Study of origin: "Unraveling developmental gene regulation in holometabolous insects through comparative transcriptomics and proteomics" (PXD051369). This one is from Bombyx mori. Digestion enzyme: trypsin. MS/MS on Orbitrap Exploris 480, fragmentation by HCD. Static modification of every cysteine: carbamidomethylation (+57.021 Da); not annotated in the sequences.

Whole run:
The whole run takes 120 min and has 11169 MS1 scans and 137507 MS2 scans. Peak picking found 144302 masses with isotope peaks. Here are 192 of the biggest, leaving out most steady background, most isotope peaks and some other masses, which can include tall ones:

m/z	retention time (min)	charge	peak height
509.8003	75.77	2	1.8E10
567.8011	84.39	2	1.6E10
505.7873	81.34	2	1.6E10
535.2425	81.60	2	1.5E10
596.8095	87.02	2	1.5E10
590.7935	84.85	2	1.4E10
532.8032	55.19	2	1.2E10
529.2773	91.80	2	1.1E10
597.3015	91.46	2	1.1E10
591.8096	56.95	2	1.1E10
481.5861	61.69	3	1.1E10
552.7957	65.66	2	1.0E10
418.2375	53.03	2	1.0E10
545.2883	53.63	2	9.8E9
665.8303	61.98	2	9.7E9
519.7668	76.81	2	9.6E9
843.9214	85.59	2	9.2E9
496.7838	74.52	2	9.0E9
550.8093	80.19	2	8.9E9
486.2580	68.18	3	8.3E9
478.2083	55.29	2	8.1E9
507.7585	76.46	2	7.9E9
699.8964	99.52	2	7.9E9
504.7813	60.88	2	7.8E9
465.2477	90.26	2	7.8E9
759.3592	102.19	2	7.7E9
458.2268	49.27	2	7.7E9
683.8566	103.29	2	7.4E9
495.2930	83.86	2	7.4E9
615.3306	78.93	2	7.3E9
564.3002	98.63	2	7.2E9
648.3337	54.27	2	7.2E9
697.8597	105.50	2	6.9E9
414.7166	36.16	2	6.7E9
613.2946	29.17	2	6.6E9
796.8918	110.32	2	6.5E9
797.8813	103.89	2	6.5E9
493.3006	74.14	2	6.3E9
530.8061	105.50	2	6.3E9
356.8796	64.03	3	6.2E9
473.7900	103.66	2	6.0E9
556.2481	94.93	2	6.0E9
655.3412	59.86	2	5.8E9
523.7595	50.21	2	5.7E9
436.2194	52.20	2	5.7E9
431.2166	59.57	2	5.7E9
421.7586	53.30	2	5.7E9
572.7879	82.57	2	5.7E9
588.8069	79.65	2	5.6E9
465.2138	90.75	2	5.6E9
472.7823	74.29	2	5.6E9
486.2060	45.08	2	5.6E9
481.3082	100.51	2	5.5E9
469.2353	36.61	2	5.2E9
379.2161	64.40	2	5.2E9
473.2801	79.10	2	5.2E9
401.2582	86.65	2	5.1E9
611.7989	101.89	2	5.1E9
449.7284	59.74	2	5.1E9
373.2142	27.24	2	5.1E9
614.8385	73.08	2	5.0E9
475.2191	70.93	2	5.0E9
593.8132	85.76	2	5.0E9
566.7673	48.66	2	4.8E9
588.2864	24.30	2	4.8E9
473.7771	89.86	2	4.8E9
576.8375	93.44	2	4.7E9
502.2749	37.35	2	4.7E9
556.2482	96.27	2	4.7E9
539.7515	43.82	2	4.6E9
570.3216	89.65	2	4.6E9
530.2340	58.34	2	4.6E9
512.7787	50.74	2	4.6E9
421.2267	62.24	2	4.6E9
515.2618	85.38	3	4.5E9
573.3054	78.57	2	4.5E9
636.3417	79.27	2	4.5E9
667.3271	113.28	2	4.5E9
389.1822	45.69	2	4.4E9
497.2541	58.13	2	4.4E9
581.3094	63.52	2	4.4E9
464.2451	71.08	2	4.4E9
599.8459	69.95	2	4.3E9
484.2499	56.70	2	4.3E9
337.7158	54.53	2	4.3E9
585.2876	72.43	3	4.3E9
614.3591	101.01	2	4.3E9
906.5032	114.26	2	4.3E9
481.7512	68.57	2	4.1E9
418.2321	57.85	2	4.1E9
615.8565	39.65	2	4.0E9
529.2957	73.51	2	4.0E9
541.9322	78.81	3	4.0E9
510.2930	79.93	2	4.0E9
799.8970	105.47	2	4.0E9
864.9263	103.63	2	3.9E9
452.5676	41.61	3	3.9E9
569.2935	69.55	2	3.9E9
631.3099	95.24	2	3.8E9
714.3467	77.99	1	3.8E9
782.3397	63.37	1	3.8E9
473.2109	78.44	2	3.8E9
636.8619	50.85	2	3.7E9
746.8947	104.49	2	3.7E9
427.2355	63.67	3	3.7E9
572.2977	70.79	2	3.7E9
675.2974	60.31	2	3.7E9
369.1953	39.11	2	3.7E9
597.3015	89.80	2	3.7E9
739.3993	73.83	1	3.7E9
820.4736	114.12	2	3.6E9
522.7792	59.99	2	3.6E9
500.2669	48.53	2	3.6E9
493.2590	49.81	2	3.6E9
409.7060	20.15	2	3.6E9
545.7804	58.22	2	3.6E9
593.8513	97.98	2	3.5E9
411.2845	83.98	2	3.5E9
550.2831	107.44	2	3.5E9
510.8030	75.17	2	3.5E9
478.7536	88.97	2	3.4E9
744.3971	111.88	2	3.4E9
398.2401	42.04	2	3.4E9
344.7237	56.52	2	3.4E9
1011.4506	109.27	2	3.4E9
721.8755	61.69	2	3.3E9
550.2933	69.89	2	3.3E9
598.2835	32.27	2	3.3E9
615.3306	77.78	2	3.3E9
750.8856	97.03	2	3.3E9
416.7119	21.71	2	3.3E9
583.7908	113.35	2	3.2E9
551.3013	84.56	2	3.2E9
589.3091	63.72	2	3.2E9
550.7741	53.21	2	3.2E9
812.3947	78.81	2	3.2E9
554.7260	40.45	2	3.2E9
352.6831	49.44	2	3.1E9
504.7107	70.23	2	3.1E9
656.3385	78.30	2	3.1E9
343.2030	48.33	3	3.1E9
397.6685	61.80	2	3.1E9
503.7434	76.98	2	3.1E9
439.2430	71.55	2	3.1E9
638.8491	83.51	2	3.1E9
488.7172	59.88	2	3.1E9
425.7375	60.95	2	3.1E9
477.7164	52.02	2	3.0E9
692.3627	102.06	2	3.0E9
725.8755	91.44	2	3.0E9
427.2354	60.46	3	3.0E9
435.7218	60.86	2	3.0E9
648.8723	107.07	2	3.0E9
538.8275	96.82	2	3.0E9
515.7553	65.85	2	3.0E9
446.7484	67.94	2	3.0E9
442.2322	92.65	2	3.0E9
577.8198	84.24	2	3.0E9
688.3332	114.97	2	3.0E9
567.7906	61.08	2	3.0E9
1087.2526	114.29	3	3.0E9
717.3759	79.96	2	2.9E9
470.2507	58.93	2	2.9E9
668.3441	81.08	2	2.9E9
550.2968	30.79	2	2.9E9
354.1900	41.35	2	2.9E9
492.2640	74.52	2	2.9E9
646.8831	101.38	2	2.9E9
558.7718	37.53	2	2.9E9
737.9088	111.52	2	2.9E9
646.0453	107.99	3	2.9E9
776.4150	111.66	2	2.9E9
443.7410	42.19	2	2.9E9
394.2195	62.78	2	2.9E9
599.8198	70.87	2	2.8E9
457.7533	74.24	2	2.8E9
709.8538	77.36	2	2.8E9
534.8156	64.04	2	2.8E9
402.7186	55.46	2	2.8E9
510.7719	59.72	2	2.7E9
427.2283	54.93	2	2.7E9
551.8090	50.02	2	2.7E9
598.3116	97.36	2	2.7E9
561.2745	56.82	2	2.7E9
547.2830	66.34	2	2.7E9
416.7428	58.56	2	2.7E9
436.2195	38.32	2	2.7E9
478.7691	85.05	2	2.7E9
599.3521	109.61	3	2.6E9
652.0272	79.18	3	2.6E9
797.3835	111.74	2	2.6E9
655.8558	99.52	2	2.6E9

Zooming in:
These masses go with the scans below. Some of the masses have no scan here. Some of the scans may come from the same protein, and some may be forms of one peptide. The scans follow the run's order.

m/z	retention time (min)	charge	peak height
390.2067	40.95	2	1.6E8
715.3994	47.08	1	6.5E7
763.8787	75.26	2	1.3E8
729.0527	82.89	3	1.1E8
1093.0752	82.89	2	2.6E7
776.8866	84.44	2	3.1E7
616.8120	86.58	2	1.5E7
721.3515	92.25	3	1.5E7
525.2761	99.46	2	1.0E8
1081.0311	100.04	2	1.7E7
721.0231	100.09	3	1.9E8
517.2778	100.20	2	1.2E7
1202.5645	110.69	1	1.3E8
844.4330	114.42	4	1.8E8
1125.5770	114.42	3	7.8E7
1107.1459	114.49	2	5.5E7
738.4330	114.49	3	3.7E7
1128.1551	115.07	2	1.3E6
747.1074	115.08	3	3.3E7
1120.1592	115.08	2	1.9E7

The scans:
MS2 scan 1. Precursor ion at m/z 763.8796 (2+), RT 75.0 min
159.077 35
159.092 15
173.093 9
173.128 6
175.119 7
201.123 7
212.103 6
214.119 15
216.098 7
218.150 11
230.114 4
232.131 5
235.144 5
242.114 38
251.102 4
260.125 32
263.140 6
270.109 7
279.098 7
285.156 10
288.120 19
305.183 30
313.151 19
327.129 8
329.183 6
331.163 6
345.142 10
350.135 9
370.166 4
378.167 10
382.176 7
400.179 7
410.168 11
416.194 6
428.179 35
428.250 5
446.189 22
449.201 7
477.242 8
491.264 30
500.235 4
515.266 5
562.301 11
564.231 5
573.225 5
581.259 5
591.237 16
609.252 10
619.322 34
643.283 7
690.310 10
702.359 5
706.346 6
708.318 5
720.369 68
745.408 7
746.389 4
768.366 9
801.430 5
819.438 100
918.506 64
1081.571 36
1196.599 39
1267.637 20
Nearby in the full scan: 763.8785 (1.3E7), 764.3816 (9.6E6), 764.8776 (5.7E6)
Top candidate: TGTADYVVTGAWSAK [secure]
Annotated peaks: 218.150 -> y(2) | 305.183 -> y(3) | 491.264 -> y(4) | 562.301 -> y(5) | 619.322 -> y(6) | 720.369 -> y(7) | 819.438 -> y(8) | 918.506 -> y(9) | 1081.571 -> y(10) | 1196.599 -> y(11) | 1267.637 -> y(12) | 159.077 -> b(2) | 260.125 -> b(3) | 331.163 -> b(4) | 446.189 -> b(5) | 609.252 -> b(6) | 708.318 -> b(7) | 201.123 -> y(2)-NH3 | 702.359 -> y(7)-H2O | 801.430 -> y(8)-H2O | 242.114 -> b(3)-H2O | 313.151 -> b(4)-H2O | 428.179 -> b(5)-H2O | 591.237 -> b(6)-H2O | 690.310 -> b(7)-H2O | 232.131 -> a(3) | 581.259 -> a(6) | 173.093 -> int TA | 212.103 -> int GTA-H2O | 230.114 -> int GTA | 235.144 -> int YV-CO | 251.102 -> int DY-CO | 263.140 -> int YV | 270.109 -> int TAD-H2O | 279.098 -> int DY | 288.120 -> int TAD | 329.183 -> int VTGA | 345.142 -> int GTAD | 350.135 -> int ADY | 378.167 -> int DYV | 416.194 -> int TGAW | 449.201 -> int ADYV | 159.092 -> imm(W)

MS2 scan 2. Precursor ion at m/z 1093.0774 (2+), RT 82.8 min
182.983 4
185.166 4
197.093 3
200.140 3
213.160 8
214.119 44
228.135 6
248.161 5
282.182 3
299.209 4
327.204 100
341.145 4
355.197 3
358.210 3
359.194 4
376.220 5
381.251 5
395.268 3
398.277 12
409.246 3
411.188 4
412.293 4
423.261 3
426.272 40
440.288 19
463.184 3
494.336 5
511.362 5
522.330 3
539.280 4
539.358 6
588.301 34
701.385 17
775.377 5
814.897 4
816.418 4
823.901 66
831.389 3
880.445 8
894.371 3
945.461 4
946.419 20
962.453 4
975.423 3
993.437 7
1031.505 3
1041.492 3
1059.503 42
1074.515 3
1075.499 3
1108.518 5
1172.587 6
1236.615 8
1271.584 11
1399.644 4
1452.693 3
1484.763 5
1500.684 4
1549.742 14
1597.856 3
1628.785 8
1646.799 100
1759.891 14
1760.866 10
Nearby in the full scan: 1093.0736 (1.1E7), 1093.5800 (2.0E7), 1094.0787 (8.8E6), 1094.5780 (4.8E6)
Top candidate: VNLVLPPTDKYEDIPDQTK [secure]
Annotated peaks: 248.161 -> y(2) | 376.220 -> y(3) | 588.301 -> y(5) | 701.385 -> y(6) | 816.418 -> y(7) | 945.461 -> y(8) | 1108.518 -> y(9) | 1236.615 -> y(10) | 1452.693 -> y(12) | 1549.742 -> y(13) | 775.377 -> y(13)^2 | 1646.799 -> y(14) | 823.901 -> y(14)^2 | 1759.891 -> y(15) | 880.445 -> y(15)^2 | 214.119 -> b(2) | 327.204 -> b(3) | 426.272 -> b(4) | 539.358 -> b(5) | 1484.763 -> b(13) | 1597.856 -> b(14) | 358.210 -> y(3)-H2O | 359.194 -> y(3)-NH3 | 1628.785 -> y(14)-H2O | 814.897 -> y(14)-H2O^2 | 197.093 -> b(2)-NH3 | 409.246 -> b(4)-NH3 | 522.330 -> b(5)-NH3 | 299.209 -> a(3) | 398.277 -> a(4) | 511.362 -> a(5) | 185.166 -> int LV-CO | 200.140 -> int NL-CO | 213.160 -> int LV | 228.135 -> int NL | 341.145 -> int PDQ | 411.188 -> int PPTD | 440.288 -> int NLVL

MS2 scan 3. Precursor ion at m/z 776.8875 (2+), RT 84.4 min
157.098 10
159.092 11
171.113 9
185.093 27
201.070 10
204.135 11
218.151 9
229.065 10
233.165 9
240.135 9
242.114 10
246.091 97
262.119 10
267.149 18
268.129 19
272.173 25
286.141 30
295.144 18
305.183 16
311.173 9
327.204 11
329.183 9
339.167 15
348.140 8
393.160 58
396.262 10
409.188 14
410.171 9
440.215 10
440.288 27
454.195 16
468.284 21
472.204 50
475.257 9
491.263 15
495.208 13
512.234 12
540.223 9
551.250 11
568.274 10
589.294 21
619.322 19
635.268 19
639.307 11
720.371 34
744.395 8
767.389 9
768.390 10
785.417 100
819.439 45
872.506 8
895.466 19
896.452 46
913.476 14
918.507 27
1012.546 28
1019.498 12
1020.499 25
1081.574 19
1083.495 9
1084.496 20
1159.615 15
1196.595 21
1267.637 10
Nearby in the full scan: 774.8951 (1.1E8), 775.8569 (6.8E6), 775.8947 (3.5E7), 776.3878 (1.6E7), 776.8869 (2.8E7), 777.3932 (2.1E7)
Relative to scan 1, this peptide measures about 26.02 Da heavier. The peaks in common include that scan's y(4), y(6), y(7), y(8), y(9), y(10), y(11) and y(12). Shifted by that mass: that scan's b(2) to 185.093, b(3) to 286.141, b(5) to 472.204, b(6) to 635.268.
Top candidate: (+26)-TGTADYVVTGAWSAK [probable]
Annotated peaks: 218.151 -> y(2) | 305.183 -> y(3) | 491.263 -> y(4) | 619.322 -> y(6) | 720.371 -> y(7) | 819.439 -> y(8) | 918.507 -> y(9) | 1081.574 -> y(10) | 1196.595 -> y(11) | 1267.637 -> y(12) | 185.093 -> b(2) | 286.141 -> b(3) | 472.204 -> b(5) | 635.268 -> b(6) | 268.129 -> b(3)-H2O | 339.167 -> b(4)-H2O | 454.195 -> b(5)-H2O | 157.098 -> a(2) | 329.183 -> int VTGA | 159.092 -> imm(W)

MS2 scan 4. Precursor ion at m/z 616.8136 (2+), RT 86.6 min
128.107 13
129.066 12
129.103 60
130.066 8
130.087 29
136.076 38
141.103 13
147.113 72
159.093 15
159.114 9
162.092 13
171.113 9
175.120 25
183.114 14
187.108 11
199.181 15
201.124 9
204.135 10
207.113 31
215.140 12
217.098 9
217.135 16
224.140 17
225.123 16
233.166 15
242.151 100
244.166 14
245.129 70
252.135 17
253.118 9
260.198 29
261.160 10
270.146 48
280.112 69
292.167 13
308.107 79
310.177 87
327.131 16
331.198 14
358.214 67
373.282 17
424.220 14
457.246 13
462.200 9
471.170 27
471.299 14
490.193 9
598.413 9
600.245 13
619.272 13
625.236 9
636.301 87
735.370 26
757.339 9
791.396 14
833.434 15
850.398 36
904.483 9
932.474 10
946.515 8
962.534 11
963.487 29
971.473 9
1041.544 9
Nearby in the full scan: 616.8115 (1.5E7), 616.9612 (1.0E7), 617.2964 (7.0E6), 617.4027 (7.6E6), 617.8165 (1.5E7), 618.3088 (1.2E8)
Top candidate: (ac)-NLLDVPDNYK [favoured]
Annotated peaks: 147.113 -> y(1) | 310.177 -> y(2) | 424.220 -> y(3) | 636.301 -> y(5) | 735.370 -> y(6) | 850.398 -> y(7) | 963.487 -> y(8) | 270.146 -> b(2) | 129.103 -> y(1)-H2O | 130.087 -> y(1)-NH3 | 292.167 -> y(2)-H2O | 619.272 -> y(5)-NH3 | 252.135 -> b(2)-H2O | 253.118 -> b(2)-NH3 | 791.396 -> b(7)-H2O | 129.066 -> a(1) | 242.151 -> a(2) | 327.131 -> int PDN | 490.193 -> int PDNY | 136.076 -> imm(Y)

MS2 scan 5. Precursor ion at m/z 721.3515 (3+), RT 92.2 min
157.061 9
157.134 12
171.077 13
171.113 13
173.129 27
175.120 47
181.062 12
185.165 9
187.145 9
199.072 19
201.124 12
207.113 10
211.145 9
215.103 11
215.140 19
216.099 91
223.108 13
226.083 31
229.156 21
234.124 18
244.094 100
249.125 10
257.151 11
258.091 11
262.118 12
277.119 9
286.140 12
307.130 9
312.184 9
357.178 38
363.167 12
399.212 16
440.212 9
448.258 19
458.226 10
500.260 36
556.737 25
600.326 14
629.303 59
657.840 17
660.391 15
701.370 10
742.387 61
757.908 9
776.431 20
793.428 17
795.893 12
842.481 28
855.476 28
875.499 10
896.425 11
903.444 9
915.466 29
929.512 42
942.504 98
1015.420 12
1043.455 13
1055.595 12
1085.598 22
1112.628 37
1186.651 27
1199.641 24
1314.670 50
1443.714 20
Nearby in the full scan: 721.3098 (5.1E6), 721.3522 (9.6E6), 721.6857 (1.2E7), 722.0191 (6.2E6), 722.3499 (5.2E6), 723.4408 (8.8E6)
Top candidate: NELTNFEN(deam)SGISLLETSHR [secure]
Annotated peaks: 175.120 -> y(1) | 399.212 -> y(3) | 500.260 -> y(4) | 629.303 -> y(5) | 742.387 -> y(6) | 855.476 -> y(7) | 942.504 -> y(8) | 1055.595 -> y(9) | 1199.641 -> y(11) | 600.326 -> y(11)^2 | 1314.670 -> y(12) | 657.840 -> y(12)^2 | 1443.714 -> y(13) | 795.893 -> y(14)^2 | 903.444 -> y(16)^2 | 244.094 -> b(2) | 357.178 -> b(3) | 458.226 -> b(4) | 226.083 -> b(2)-H2O | 440.212 -> b(4)-H2O | 216.099 -> a(2) | 171.113 -> int GI | 173.129 -> int IS-CO | 187.145 -> int LT-CO | 201.124 -> int IS | 215.140 -> int LT | 234.124 -> int NF-CO | 249.125 -> int FE-CO | 262.118 -> int NF | 277.119 -> int FE | 363.167 -> int TNF

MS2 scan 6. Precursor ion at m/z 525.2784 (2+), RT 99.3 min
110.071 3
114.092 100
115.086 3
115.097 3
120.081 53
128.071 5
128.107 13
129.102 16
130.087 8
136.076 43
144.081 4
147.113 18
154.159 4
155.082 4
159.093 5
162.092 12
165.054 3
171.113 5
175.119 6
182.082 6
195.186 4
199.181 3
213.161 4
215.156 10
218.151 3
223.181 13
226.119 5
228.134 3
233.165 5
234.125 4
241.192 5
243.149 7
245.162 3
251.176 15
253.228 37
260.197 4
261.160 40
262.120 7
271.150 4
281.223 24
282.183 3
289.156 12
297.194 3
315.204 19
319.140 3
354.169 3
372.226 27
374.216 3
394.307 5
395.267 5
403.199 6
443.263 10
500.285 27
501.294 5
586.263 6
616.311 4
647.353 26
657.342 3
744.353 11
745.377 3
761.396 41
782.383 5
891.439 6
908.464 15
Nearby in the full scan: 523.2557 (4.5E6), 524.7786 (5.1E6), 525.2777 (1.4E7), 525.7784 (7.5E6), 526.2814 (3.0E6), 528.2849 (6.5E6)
Top candidate: (ac)-VFNFGAGPAK [probable]
Annotated peaks: 147.113 -> y(1) | 218.151 -> y(2) | 315.204 -> y(3) | 372.226 -> y(4) | 443.263 -> y(5) | 500.285 -> y(6) | 647.353 -> y(7) | 761.396 -> y(8) | 908.464 -> y(9) | 289.156 -> b(2) | 403.199 -> b(3) | 129.102 -> y(1)-H2O | 130.087 -> y(1)-NH3 | 297.194 -> y(3)-H2O | 891.439 -> y(9)-NH3 | 114.092 -> a(1) | 261.160 -> a(2) | 155.082 -> int GP | 226.119 -> int AGP | 234.125 -> int FN-CO | 262.120 -> int FN | 319.140 -> int NFG | 120.081 -> imm(F) | 115.097 -> a(1) M+1

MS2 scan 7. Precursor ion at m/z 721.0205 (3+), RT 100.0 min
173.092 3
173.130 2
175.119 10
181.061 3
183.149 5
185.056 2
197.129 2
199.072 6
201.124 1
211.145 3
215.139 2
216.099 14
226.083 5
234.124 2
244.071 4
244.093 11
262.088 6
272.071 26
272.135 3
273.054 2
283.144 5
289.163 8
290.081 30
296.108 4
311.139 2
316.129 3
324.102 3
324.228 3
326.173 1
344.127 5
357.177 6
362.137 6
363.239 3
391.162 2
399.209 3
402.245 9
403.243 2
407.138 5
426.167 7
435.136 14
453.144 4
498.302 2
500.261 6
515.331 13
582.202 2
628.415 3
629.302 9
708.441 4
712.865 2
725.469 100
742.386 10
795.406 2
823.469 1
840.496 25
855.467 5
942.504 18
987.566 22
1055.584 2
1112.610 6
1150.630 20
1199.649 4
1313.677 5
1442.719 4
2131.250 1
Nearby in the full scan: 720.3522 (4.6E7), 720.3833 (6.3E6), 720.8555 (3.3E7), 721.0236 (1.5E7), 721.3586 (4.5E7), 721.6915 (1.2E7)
Against scan 5, this peptide measures about 0.99 Da lighter. The peaks in common include scan 5's y(3), y(4), y(5), y(6), y(7), y(8), y(9) and y(11). Moved by the same mass, divided by the ion's charge: scan 5's y(12) to 1313.677, y(13) to 1442.719, y(14)^2 to 795.406.
Top candidate: NELTNFENSGISLLETSHR [secure]
Annotated peaks: 175.119 -> y(1) | 399.209 -> y(3) | 500.261 -> y(4) | 629.302 -> y(5) | 742.386 -> y(6) | 855.467 -> y(7) | 942.504 -> y(8) | 1055.584 -> y(9) | 1112.610 -> y(10) | 1199.649 -> y(11) | 1313.677 -> y(12) | 1442.719 -> y(13) | 795.406 -> y(14)^2 | 244.093 -> b(2) | 357.177 -> b(3) | 712.865 -> y(13)-H2O^2 | 226.083 -> b(2)-H2O | 216.099 -> a(2) | 391.162 -> int NFE
Another precursor seems to contribute: ECYFDPILLNR [z=2] - 289.163 -> y(2) | 290.081 -> b(2) | 402.245 -> y(3) | 453.144 -> b(3) | 515.331 -> y(4) | 628.415 -> y(5) | 725.469 -> y(6) | 840.496 -> y(7) | 987.566 -> y(8) | 1150.630 -> y(9)

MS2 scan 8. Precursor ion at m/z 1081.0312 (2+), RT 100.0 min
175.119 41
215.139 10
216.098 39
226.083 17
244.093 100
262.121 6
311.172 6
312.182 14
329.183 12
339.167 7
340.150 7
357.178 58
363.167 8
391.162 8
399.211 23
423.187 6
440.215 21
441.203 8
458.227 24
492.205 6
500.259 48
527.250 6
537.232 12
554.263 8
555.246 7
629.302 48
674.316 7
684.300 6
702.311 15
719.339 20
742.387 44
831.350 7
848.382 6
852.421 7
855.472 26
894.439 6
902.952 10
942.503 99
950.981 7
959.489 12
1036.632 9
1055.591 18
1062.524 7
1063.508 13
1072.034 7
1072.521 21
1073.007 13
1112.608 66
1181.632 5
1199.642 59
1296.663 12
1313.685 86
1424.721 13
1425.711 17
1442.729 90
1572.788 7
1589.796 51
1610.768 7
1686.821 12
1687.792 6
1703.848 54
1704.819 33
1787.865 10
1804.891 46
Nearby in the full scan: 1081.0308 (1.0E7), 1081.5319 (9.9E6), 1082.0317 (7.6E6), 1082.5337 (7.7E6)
The same neutral mass as scan 7, at another charge and at about the same time. Shared peaks include that scan's y(6), y(7), y(8), y(9), y(10), y(11), y(12) and y(13).
Top candidate: NELTNFENSGISLLETSHR [secure]
Annotated peaks: 175.119 -> y(1) | 312.182 -> y(2) | 399.211 -> y(3) | 500.259 -> y(4) | 629.302 -> y(5) | 742.387 -> y(6) | 855.472 -> y(7) | 942.503 -> y(8) | 1055.591 -> y(9) | 1112.608 -> y(10) | 1199.642 -> y(11) | 1313.685 -> y(12) | 1442.729 -> y(13) | 1589.796 -> y(14) | 1703.848 -> y(15) | 852.421 -> y(15)^2 | 1804.891 -> y(16) | 902.952 -> y(16)^2 | 959.489 -> y(17)^2 | 244.093 -> b(2) | 357.178 -> b(3) | 458.227 -> b(4) | 719.339 -> b(6) | 848.382 -> b(7) | 1181.632 -> y(11)-H2O | 1296.663 -> y(12)-NH3 | 1424.721 -> y(13)-H2O | 1425.711 -> y(13)-NH3 | 1686.821 -> y(15)-NH3 | 1787.865 -> y(16)-NH3 | 894.439 -> y(16)-NH3^2 | 950.981 -> y(17)-NH3^2 | 226.083 -> b(2)-H2O | 339.167 -> b(3)-H2O | 340.150 -> b(3)-NH3 | 440.215 -> b(4)-H2O | 441.203 -> b(4)-NH3 | 554.263 -> b(5)-H2O | 555.246 -> b(5)-NH3 | 702.311 -> b(6)-NH3 | 831.350 -> b(7)-NH3 | 216.098 -> a(2) | 329.183 -> a(3) | 1072.034 -> parent-H2O^2 | 1072.521 -> parent-NH3^2 | 215.139 -> int LT | 262.121 -> int NF | 363.167 -> int TNF | 391.162 -> int NFE

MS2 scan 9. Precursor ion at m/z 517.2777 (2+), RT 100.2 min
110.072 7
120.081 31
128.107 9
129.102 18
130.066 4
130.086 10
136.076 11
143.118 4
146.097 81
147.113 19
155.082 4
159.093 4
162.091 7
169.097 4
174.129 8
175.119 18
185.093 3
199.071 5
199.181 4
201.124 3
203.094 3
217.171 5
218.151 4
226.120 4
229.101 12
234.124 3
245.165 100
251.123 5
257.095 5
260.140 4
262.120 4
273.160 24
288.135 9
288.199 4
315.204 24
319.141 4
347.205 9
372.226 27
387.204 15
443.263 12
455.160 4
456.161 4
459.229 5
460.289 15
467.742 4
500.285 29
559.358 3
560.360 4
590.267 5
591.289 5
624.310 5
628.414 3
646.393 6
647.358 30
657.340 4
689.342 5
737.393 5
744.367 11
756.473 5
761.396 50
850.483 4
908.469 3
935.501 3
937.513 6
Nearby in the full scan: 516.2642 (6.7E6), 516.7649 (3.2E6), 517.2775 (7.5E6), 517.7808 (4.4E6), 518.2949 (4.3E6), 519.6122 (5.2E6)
Against scan 6, this peptide measures about 16.00 Da lighter. The peaks in common include scan 6's y(2), y(3), y(4), y(5), y(6), y(7), y(8) and y(9). Shifted by that mass: that scan's b(2) to 273.160, b(3) to 387.204.
Top candidate: (+26)-VFNFGAGPAK [probable]
Annotated peaks: 147.113 -> y(1) | 218.151 -> y(2) | 315.204 -> y(3) | 372.226 -> y(4) | 443.263 -> y(5) | 500.285 -> y(6) | 647.358 -> y(7) | 761.396 -> y(8) | 908.469 -> y(9) | 273.160 -> b(2) | 387.204 -> b(3) | 591.289 -> b(5) | 129.102 -> y(1)-H2O | 130.086 -> y(1)-NH3 | 201.124 -> y(2)-NH3 | 744.367 -> y(8)-NH3 | 245.165 -> a(2) | 155.082 -> int GP | 169.097 -> int PA | 226.120 -> int AGP | 234.124 -> int FN-CO | 262.120 -> int FN | 319.141 -> int NFG | 120.081 -> imm(F)

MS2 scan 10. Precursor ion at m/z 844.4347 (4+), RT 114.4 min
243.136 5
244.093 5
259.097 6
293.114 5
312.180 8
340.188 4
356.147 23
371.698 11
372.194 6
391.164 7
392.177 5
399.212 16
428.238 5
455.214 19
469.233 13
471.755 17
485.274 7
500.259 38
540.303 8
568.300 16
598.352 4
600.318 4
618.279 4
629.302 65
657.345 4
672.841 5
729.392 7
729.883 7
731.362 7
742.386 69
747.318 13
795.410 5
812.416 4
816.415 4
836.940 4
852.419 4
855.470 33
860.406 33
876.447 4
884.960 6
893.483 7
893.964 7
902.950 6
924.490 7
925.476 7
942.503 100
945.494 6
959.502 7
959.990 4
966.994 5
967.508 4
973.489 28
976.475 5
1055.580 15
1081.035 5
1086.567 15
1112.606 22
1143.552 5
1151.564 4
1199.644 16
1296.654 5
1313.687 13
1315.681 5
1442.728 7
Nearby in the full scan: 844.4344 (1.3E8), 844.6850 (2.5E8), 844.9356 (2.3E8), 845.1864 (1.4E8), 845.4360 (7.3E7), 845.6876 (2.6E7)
Relative to scan 8, the neutral mass is about 1213.66 Da heavier. Recurring here: scan 8's y(9), y(10), y(11), y(12), y(13), y(15)^2, y(16)^2 and y(17)^2.
Top candidate: LPEEVYEIIKNELTNFENSGISLLETSHR [secure]
Annotated peaks: 312.180 -> y(2) | 399.212 -> y(3) | 500.259 -> y(4) | 629.302 -> y(5) | 742.386 -> y(6) | 371.698 -> y(6)^2 | 855.470 -> y(7) | 428.238 -> y(7)^2 | 942.503 -> y(8) | 471.755 -> y(8)^2 | 1055.580 -> y(9) | 1112.606 -> y(10) | 1199.644 -> y(11) | 600.318 -> y(11)^2 | 1313.687 -> y(12) | 657.345 -> y(12)^2 | 1442.728 -> y(13) | 795.410 -> y(14)^2 | 852.419 -> y(15)^2 | 902.950 -> y(16)^2 | 959.502 -> y(17)^2 | 1081.035 -> y(19)^2 | 340.188 -> b(3) | 469.233 -> b(4) | 568.300 -> b(5) | 731.362 -> b(6) | 860.406 -> b(7) | 973.489 -> b(8) | 1086.567 -> b(9) | 729.392 -> b(12)^2 | 893.483 -> b(15)^2 | 966.994 -> b(16)^2 | 924.490 -> y(8)-H2O | 925.476 -> y(8)-NH3 | 1296.654 -> y(12)-NH3 | 884.960 -> b(15)-NH3^2 | 1151.564 -> b(20)-H2O^2 | 540.303 -> a(5) | 945.494 -> a(8) | 243.136 -> int EI | 244.093 -> int NE | 293.114 -> int YE | 356.147 -> int PEE | 391.164 -> int NFE | 455.214 -> int PEEV | 485.274 -> int IKNE | 618.279 -> int PEEVY | 747.318 -> int PEEVYE

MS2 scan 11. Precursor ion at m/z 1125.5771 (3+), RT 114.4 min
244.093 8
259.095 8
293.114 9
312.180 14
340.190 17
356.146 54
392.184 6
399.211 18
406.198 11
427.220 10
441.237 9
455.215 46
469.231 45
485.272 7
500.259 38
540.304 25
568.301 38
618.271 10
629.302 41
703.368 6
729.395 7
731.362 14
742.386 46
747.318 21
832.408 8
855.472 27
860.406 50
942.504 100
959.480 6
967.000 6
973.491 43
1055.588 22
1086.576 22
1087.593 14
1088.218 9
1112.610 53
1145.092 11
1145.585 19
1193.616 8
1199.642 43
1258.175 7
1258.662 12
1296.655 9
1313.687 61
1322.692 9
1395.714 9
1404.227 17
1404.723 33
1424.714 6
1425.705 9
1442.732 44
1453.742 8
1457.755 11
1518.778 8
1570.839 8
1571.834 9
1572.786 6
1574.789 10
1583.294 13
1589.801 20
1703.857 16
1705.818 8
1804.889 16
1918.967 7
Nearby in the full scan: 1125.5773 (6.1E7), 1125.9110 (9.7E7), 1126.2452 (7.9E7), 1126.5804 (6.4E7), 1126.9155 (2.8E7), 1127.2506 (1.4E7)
Same neutral mass as scan 10, at another charge and at about the same time. The peaks in common include that scan's y(6), y(7), y(8), y(9), y(10), y(11), y(12) and y(13).
Top candidate: LPEEVYEIIKNELTNFENSGISLLETSHR [secure]
Annotated peaks: 312.180 -> y(2) | 399.211 -> y(3) | 500.259 -> y(4) | 629.302 -> y(5) | 742.386 -> y(6) | 855.472 -> y(7) | 942.504 -> y(8) | 1055.588 -> y(9) | 1112.610 -> y(10) | 1199.642 -> y(11) | 1313.687 -> y(12) | 1442.732 -> y(13) | 1589.801 -> y(14) | 1703.857 -> y(15) | 1804.889 -> y(16) | 1145.092 -> y(20)^2 | 1258.175 -> y(22)^2 | 1322.692 -> y(23)^2 | 1404.227 -> y(24)^2 | 1453.742 -> y(25)^2 | 340.190 -> b(3) | 469.231 -> b(4) | 568.301 -> b(5) | 731.362 -> b(6) | 860.406 -> b(7) | 973.491 -> b(8) | 1086.576 -> b(9) | 1457.755 -> b(12) | 1570.839 -> b(13) | 967.000 -> b(16)^2 | 1296.655 -> y(12)-NH3 | 1424.714 -> y(13)-H2O | 1425.705 -> y(13)-NH3 | 1572.786 -> y(14)-NH3 | 1395.714 -> y(24)-NH3^2 | 441.237 -> a(4) | 540.304 -> a(5) | 703.368 -> a(6) | 832.408 -> a(7) | 244.093 -> int NE | 259.095 -> int EE | 293.114 -> int YE | 356.146 -> int PEE | 392.184 -> int EVY | 406.198 -> int YEI | 455.215 -> int PEEV | 485.272 -> int IKNE | 747.318 -> int PEEVYE | 1145.585 -> y(20)^2 M+1 | 1404.723 -> y(24)^2 M+1 | 1571.834 -> b(13) M+1

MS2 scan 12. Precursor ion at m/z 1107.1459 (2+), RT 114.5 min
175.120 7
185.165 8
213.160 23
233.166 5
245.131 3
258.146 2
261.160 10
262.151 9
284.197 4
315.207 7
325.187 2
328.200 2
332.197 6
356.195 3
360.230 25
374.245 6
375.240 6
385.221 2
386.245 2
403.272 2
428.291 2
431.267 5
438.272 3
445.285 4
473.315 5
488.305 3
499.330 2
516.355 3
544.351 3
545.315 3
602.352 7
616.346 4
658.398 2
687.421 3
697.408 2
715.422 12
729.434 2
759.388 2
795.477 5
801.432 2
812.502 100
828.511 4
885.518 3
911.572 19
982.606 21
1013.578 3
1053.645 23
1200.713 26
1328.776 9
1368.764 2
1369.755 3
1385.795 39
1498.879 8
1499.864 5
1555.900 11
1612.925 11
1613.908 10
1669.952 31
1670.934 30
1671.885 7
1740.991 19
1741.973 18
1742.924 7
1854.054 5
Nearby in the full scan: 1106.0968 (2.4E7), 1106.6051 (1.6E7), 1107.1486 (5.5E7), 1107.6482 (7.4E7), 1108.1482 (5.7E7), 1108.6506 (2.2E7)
Top candidate: VLFLAGGGLGQFAAVPLNLISR [secure]
Annotated peaks: 175.120 -> y(1) | 262.151 -> y(2) | 375.240 -> y(3) | 812.502 -> y(7) | 911.572 -> y(8) | 982.606 -> y(9) | 1053.645 -> y(10) | 1200.713 -> y(11) | 1328.776 -> y(12) | 1385.795 -> y(13) | 1498.879 -> y(14) | 1555.900 -> y(15) | 1612.925 -> y(16) | 1669.952 -> y(17) | 1740.991 -> y(18) | 1854.054 -> y(19) | 213.160 -> b(2) | 360.230 -> b(3) | 473.315 -> b(4) | 544.351 -> b(5) | 658.398 -> b(7) | 715.422 -> b(8) | 828.511 -> b(9) | 885.518 -> b(10) | 1013.578 -> b(11) | 795.477 -> y(7)-NH3 | 1368.764 -> y(13)-NH3 | 697.408 -> b(8)-H2O | 185.165 -> a(2) | 516.355 -> a(5) | 687.421 -> a(8) | 233.166 -> int LF-CO | 261.160 -> int LF | 325.187 -> int PLN | 332.197 -> int FLA | 356.195 -> int GLGQ | 374.245 -> int LFL | 438.272 -> int PLNL | 445.285 -> int LFLA | 1369.755 -> y(13)-NH3 M+1

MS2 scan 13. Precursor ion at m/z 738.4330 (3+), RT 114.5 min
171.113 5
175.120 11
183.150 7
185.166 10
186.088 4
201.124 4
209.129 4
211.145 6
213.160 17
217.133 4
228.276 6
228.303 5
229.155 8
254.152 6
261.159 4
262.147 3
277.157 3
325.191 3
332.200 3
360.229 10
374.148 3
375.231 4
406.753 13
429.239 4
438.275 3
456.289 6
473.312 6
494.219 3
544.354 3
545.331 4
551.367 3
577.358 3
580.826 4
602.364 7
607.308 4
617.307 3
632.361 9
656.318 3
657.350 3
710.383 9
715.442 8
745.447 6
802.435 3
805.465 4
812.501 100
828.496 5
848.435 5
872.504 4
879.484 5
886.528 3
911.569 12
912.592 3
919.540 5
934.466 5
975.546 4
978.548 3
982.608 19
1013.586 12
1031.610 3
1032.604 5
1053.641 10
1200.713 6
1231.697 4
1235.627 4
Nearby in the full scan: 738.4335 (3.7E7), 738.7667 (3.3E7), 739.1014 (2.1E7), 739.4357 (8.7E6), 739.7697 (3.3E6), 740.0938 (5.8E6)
Same neutral mass as scan 12, in a different charge state and at about the same time. Shared peaks include scan 12's y(1), y(2), y(3), y(7), y(8), y(9), y(10) and y(11).
Top candidate: VLFLAGGGLGQFAAVPLNLISR [secure]
Annotated peaks: 175.120 -> y(1) | 262.147 -> y(2) | 375.231 -> y(3) | 602.364 -> y(5) | 715.442 -> y(6) | 812.501 -> y(7) | 406.753 -> y(7)^2 | 911.569 -> y(8) | 456.289 -> y(8)^2 | 982.608 -> y(9) | 1053.641 -> y(10) | 1200.713 -> y(11) | 213.160 -> b(2) | 360.229 -> b(3) | 473.312 -> b(4) | 544.354 -> b(5) | 828.496 -> b(9) | 1013.586 -> b(11) | 1231.697 -> b(13) | 185.166 -> a(2) | 171.113 -> int GL | 183.150 -> int PL-CO | 186.088 -> int GQ | 201.124 -> int IS | 211.145 -> int PL | 261.159 -> int LF | 332.200 -> int FLA | 438.275 -> int PLNL

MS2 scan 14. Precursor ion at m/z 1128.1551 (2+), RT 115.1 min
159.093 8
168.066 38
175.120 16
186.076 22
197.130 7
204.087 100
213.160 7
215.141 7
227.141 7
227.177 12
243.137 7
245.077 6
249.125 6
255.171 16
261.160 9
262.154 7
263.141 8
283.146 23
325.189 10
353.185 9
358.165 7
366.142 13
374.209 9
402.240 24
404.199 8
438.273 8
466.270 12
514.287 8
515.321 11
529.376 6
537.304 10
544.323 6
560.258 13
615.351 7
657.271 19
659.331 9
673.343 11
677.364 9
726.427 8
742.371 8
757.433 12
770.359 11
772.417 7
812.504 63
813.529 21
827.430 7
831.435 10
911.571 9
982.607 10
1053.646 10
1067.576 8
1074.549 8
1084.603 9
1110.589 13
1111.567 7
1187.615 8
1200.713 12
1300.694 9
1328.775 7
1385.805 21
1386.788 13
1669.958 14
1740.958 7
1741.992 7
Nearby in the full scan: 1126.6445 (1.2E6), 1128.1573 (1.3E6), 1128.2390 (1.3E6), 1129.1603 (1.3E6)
Compared with scan 12, the neutral mass is about 42.02 Da heavier. Shared peaks include scan 12's y(7), y(8), y(9), y(10), y(11), y(12), y(13) and y(17). Shifted by that mass: that scan's b(2) to 255.171, b(3) to 402.240, b(4) to 515.321, b(8) to 757.433.
Top candidate: (ac)-VLFLAGGGLGQFAAVPLNLISR [probable]
Annotated peaks: 175.120 -> y(1) | 262.154 -> y(2) | 812.504 -> y(7) | 911.571 -> y(8) | 982.607 -> y(9) | 1053.646 -> y(10) | 1200.713 -> y(11) | 1328.775 -> y(12) | 1385.805 -> y(13) | 1669.958 -> y(17) | 255.171 -> b(2) | 402.240 -> b(3) | 515.321 -> b(4) | 757.433 -> b(8) | 227.177 -> a(2) | 325.189 -> int PLN | 438.273 -> int PLNL

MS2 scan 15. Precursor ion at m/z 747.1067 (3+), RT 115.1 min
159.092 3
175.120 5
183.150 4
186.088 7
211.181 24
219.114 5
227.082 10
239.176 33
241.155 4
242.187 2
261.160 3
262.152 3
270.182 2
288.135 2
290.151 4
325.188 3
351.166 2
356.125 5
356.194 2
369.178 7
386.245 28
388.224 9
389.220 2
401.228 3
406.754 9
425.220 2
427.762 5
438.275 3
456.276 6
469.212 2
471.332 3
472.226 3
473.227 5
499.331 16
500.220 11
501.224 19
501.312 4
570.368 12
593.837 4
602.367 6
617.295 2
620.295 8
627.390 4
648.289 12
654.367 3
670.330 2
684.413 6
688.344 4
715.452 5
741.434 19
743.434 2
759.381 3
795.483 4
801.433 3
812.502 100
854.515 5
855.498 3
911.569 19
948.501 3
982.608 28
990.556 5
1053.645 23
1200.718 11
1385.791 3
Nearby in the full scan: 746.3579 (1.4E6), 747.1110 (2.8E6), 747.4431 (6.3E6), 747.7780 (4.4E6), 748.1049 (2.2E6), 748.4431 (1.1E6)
Compared with scan 12, the neutral mass is about 26.02 Da heavier. Recurring here: scan 12's y(1), y(2), y(7), y(8), y(9), y(10), y(11) and y(13). Moved by the same mass: that scan's b(2) to 239.176, b(3) to 386.245, b(4) to 499.331, b(5) to 570.368, b(7) to 684.413.
Top candidate: (+26)-VLFLAGGGLGQFAAVPLNLISR [probable]
Annotated peaks: 175.120 -> y(1) | 262.152 -> y(2) | 602.367 -> y(5) | 715.452 -> y(6) | 812.502 -> y(7) | 406.754 -> y(7)^2 | 911.569 -> y(8) | 982.608 -> y(9) | 1053.645 -> y(10) | 1200.718 -> y(11) | 1385.791 -> y(13) | 239.176 -> b(2) | 386.245 -> b(3) | 499.331 -> b(4) | 570.368 -> b(5) | 627.390 -> b(6) | 684.413 -> b(7) | 741.434 -> b(8) | 854.515 -> b(9) | 795.483 -> y(7)-NH3 | 211.181 -> a(2) | 471.332 -> a(4) | 186.088 -> int GQ | 219.114 -> int FA | 261.160 -> int LF | 290.151 -> int FAA | 325.188 -> int PLN | 356.194 -> int GLGQ | 389.220 -> int FLAG | 438.275 -> int PLNL

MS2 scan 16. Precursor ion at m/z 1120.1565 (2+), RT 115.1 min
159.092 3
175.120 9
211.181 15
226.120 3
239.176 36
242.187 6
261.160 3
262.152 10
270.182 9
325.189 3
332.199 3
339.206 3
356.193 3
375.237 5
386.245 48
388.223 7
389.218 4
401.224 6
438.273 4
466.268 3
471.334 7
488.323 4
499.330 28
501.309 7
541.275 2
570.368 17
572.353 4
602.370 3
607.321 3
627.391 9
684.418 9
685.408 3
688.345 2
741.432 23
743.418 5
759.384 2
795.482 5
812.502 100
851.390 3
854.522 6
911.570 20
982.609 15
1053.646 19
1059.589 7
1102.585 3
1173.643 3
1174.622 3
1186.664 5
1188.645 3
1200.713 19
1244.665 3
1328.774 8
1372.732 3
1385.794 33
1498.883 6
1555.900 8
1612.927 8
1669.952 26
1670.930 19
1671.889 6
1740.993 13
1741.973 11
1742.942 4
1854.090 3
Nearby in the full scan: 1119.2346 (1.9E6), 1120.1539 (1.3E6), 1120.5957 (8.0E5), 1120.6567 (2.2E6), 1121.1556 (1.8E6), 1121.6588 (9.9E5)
The same neutral mass as scan 15, at another charge and at about the same time. Recurring here: scan 15's y(2), y(5), y(7), y(8), y(9), y(10), y(11) and y(13).
Top candidate: (+26)-VLFLAGGGLGQFAAVPLNLISR [probable]
Annotated peaks: 175.120 -> y(1) | 262.152 -> y(2) | 375.237 -> y(3) | 488.323 -> y(4) | 602.370 -> y(5) | 812.502 -> y(7) | 911.570 -> y(8) | 982.609 -> y(9) | 1053.646 -> y(10) | 1200.713 -> y(11) | 1328.774 -> y(12) | 1385.794 -> y(13) | 1498.883 -> y(14) | 1555.900 -> y(15) | 1612.927 -> y(16) | 1669.952 -> y(17) | 1740.993 -> y(18) | 239.176 -> b(2) | 386.245 -> b(3) | 499.330 -> b(4) | 570.368 -> b(5) | 627.391 -> b(6) | 684.418 -> b(7) | 741.432 -> b(8) | 854.522 -> b(9) | 1186.664 -> b(12) | 795.482 -> y(7)-NH3 | 211.181 -> a(2) | 471.334 -> a(4) | 261.160 -> int LF | 325.189 -> int PLN | 332.199 -> int FLA | 339.206 -> int AAVP | 356.193 -> int GLGQ | 389.218 -> int FLAG | 438.273 -> int PLNL

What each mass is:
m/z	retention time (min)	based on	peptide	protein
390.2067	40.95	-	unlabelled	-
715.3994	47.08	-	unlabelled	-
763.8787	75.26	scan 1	TGTADYVVTGAWSAK	Phosphoserine aminotransferase (Q2F5M8)
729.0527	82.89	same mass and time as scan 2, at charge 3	VNLVLPPTDKYEDIPDQTK	Phosphoserine aminotransferase (Q2F5M8)
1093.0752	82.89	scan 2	VNLVLPPTDKYEDIPDQTK	Phosphoserine aminotransferase (Q2F5M8)
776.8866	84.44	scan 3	(+26)-TGTADYVVTGAWSAK	Phosphoserine aminotransferase (Q2F5M8)
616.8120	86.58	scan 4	(ac)-NLLDVPDNYK (uncertain)	Phosphoserine aminotransferase (Q2F5M8), if the peptide is right
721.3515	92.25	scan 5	NELTNFEN(deam)SGISLLETSHR	Phosphoserine aminotransferase (Q2F5M8)
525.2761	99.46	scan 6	(ac)-VFNFGAGPAK	Phosphoserine aminotransferase (Q2F5M8)
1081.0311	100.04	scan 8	NELTNFENSGISLLETSHR	Phosphoserine aminotransferase (Q2F5M8)
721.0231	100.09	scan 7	NELTNFENSGISLLETSHR	Phosphoserine aminotransferase (Q2F5M8)
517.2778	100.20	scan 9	(+26)-VFNFGAGPAK	Phosphoserine aminotransferase (Q2F5M8)
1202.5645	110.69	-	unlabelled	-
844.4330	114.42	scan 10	LPEEVYEIIKNELTNFENSGISLLETSHR	Phosphoserine aminotransferase (Q2F5M8)
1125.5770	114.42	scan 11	LPEEVYEIIKNELTNFENSGISLLETSHR	Phosphoserine aminotransferase (Q2F5M8)
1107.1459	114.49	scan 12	VLFLAGGGLGQFAAVPLNLISR	Phosphoserine aminotransferase (Q2F5M8)
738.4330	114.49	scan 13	VLFLAGGGLGQFAAVPLNLISR	Phosphoserine aminotransferase (Q2F5M8)
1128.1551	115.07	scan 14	(ac)-VLFLAGGGLGQFAAVPLNLISR	Phosphoserine aminotransferase (Q2F5M8)
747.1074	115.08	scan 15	(+26)-VLFLAGGGLGQFAAVPLNLISR	Phosphoserine aminotransferase (Q2F5M8)
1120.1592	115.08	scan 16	(+26)-VLFLAGGGLGQFAAVPLNLISR	Phosphoserine aminotransferase (Q2F5M8)

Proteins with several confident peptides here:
- Scans 1, 2, 3, 5, 6, 7, 8, 9, 10, 11, 12, 13, 14, 15 and 16: 6 peptides of Phosphoserine aminotransferase (692964, Q2F5M8). These scans cover residues 4-42, 69-105 and 116-134 of its 364 residues. Scan 4 may belong here too.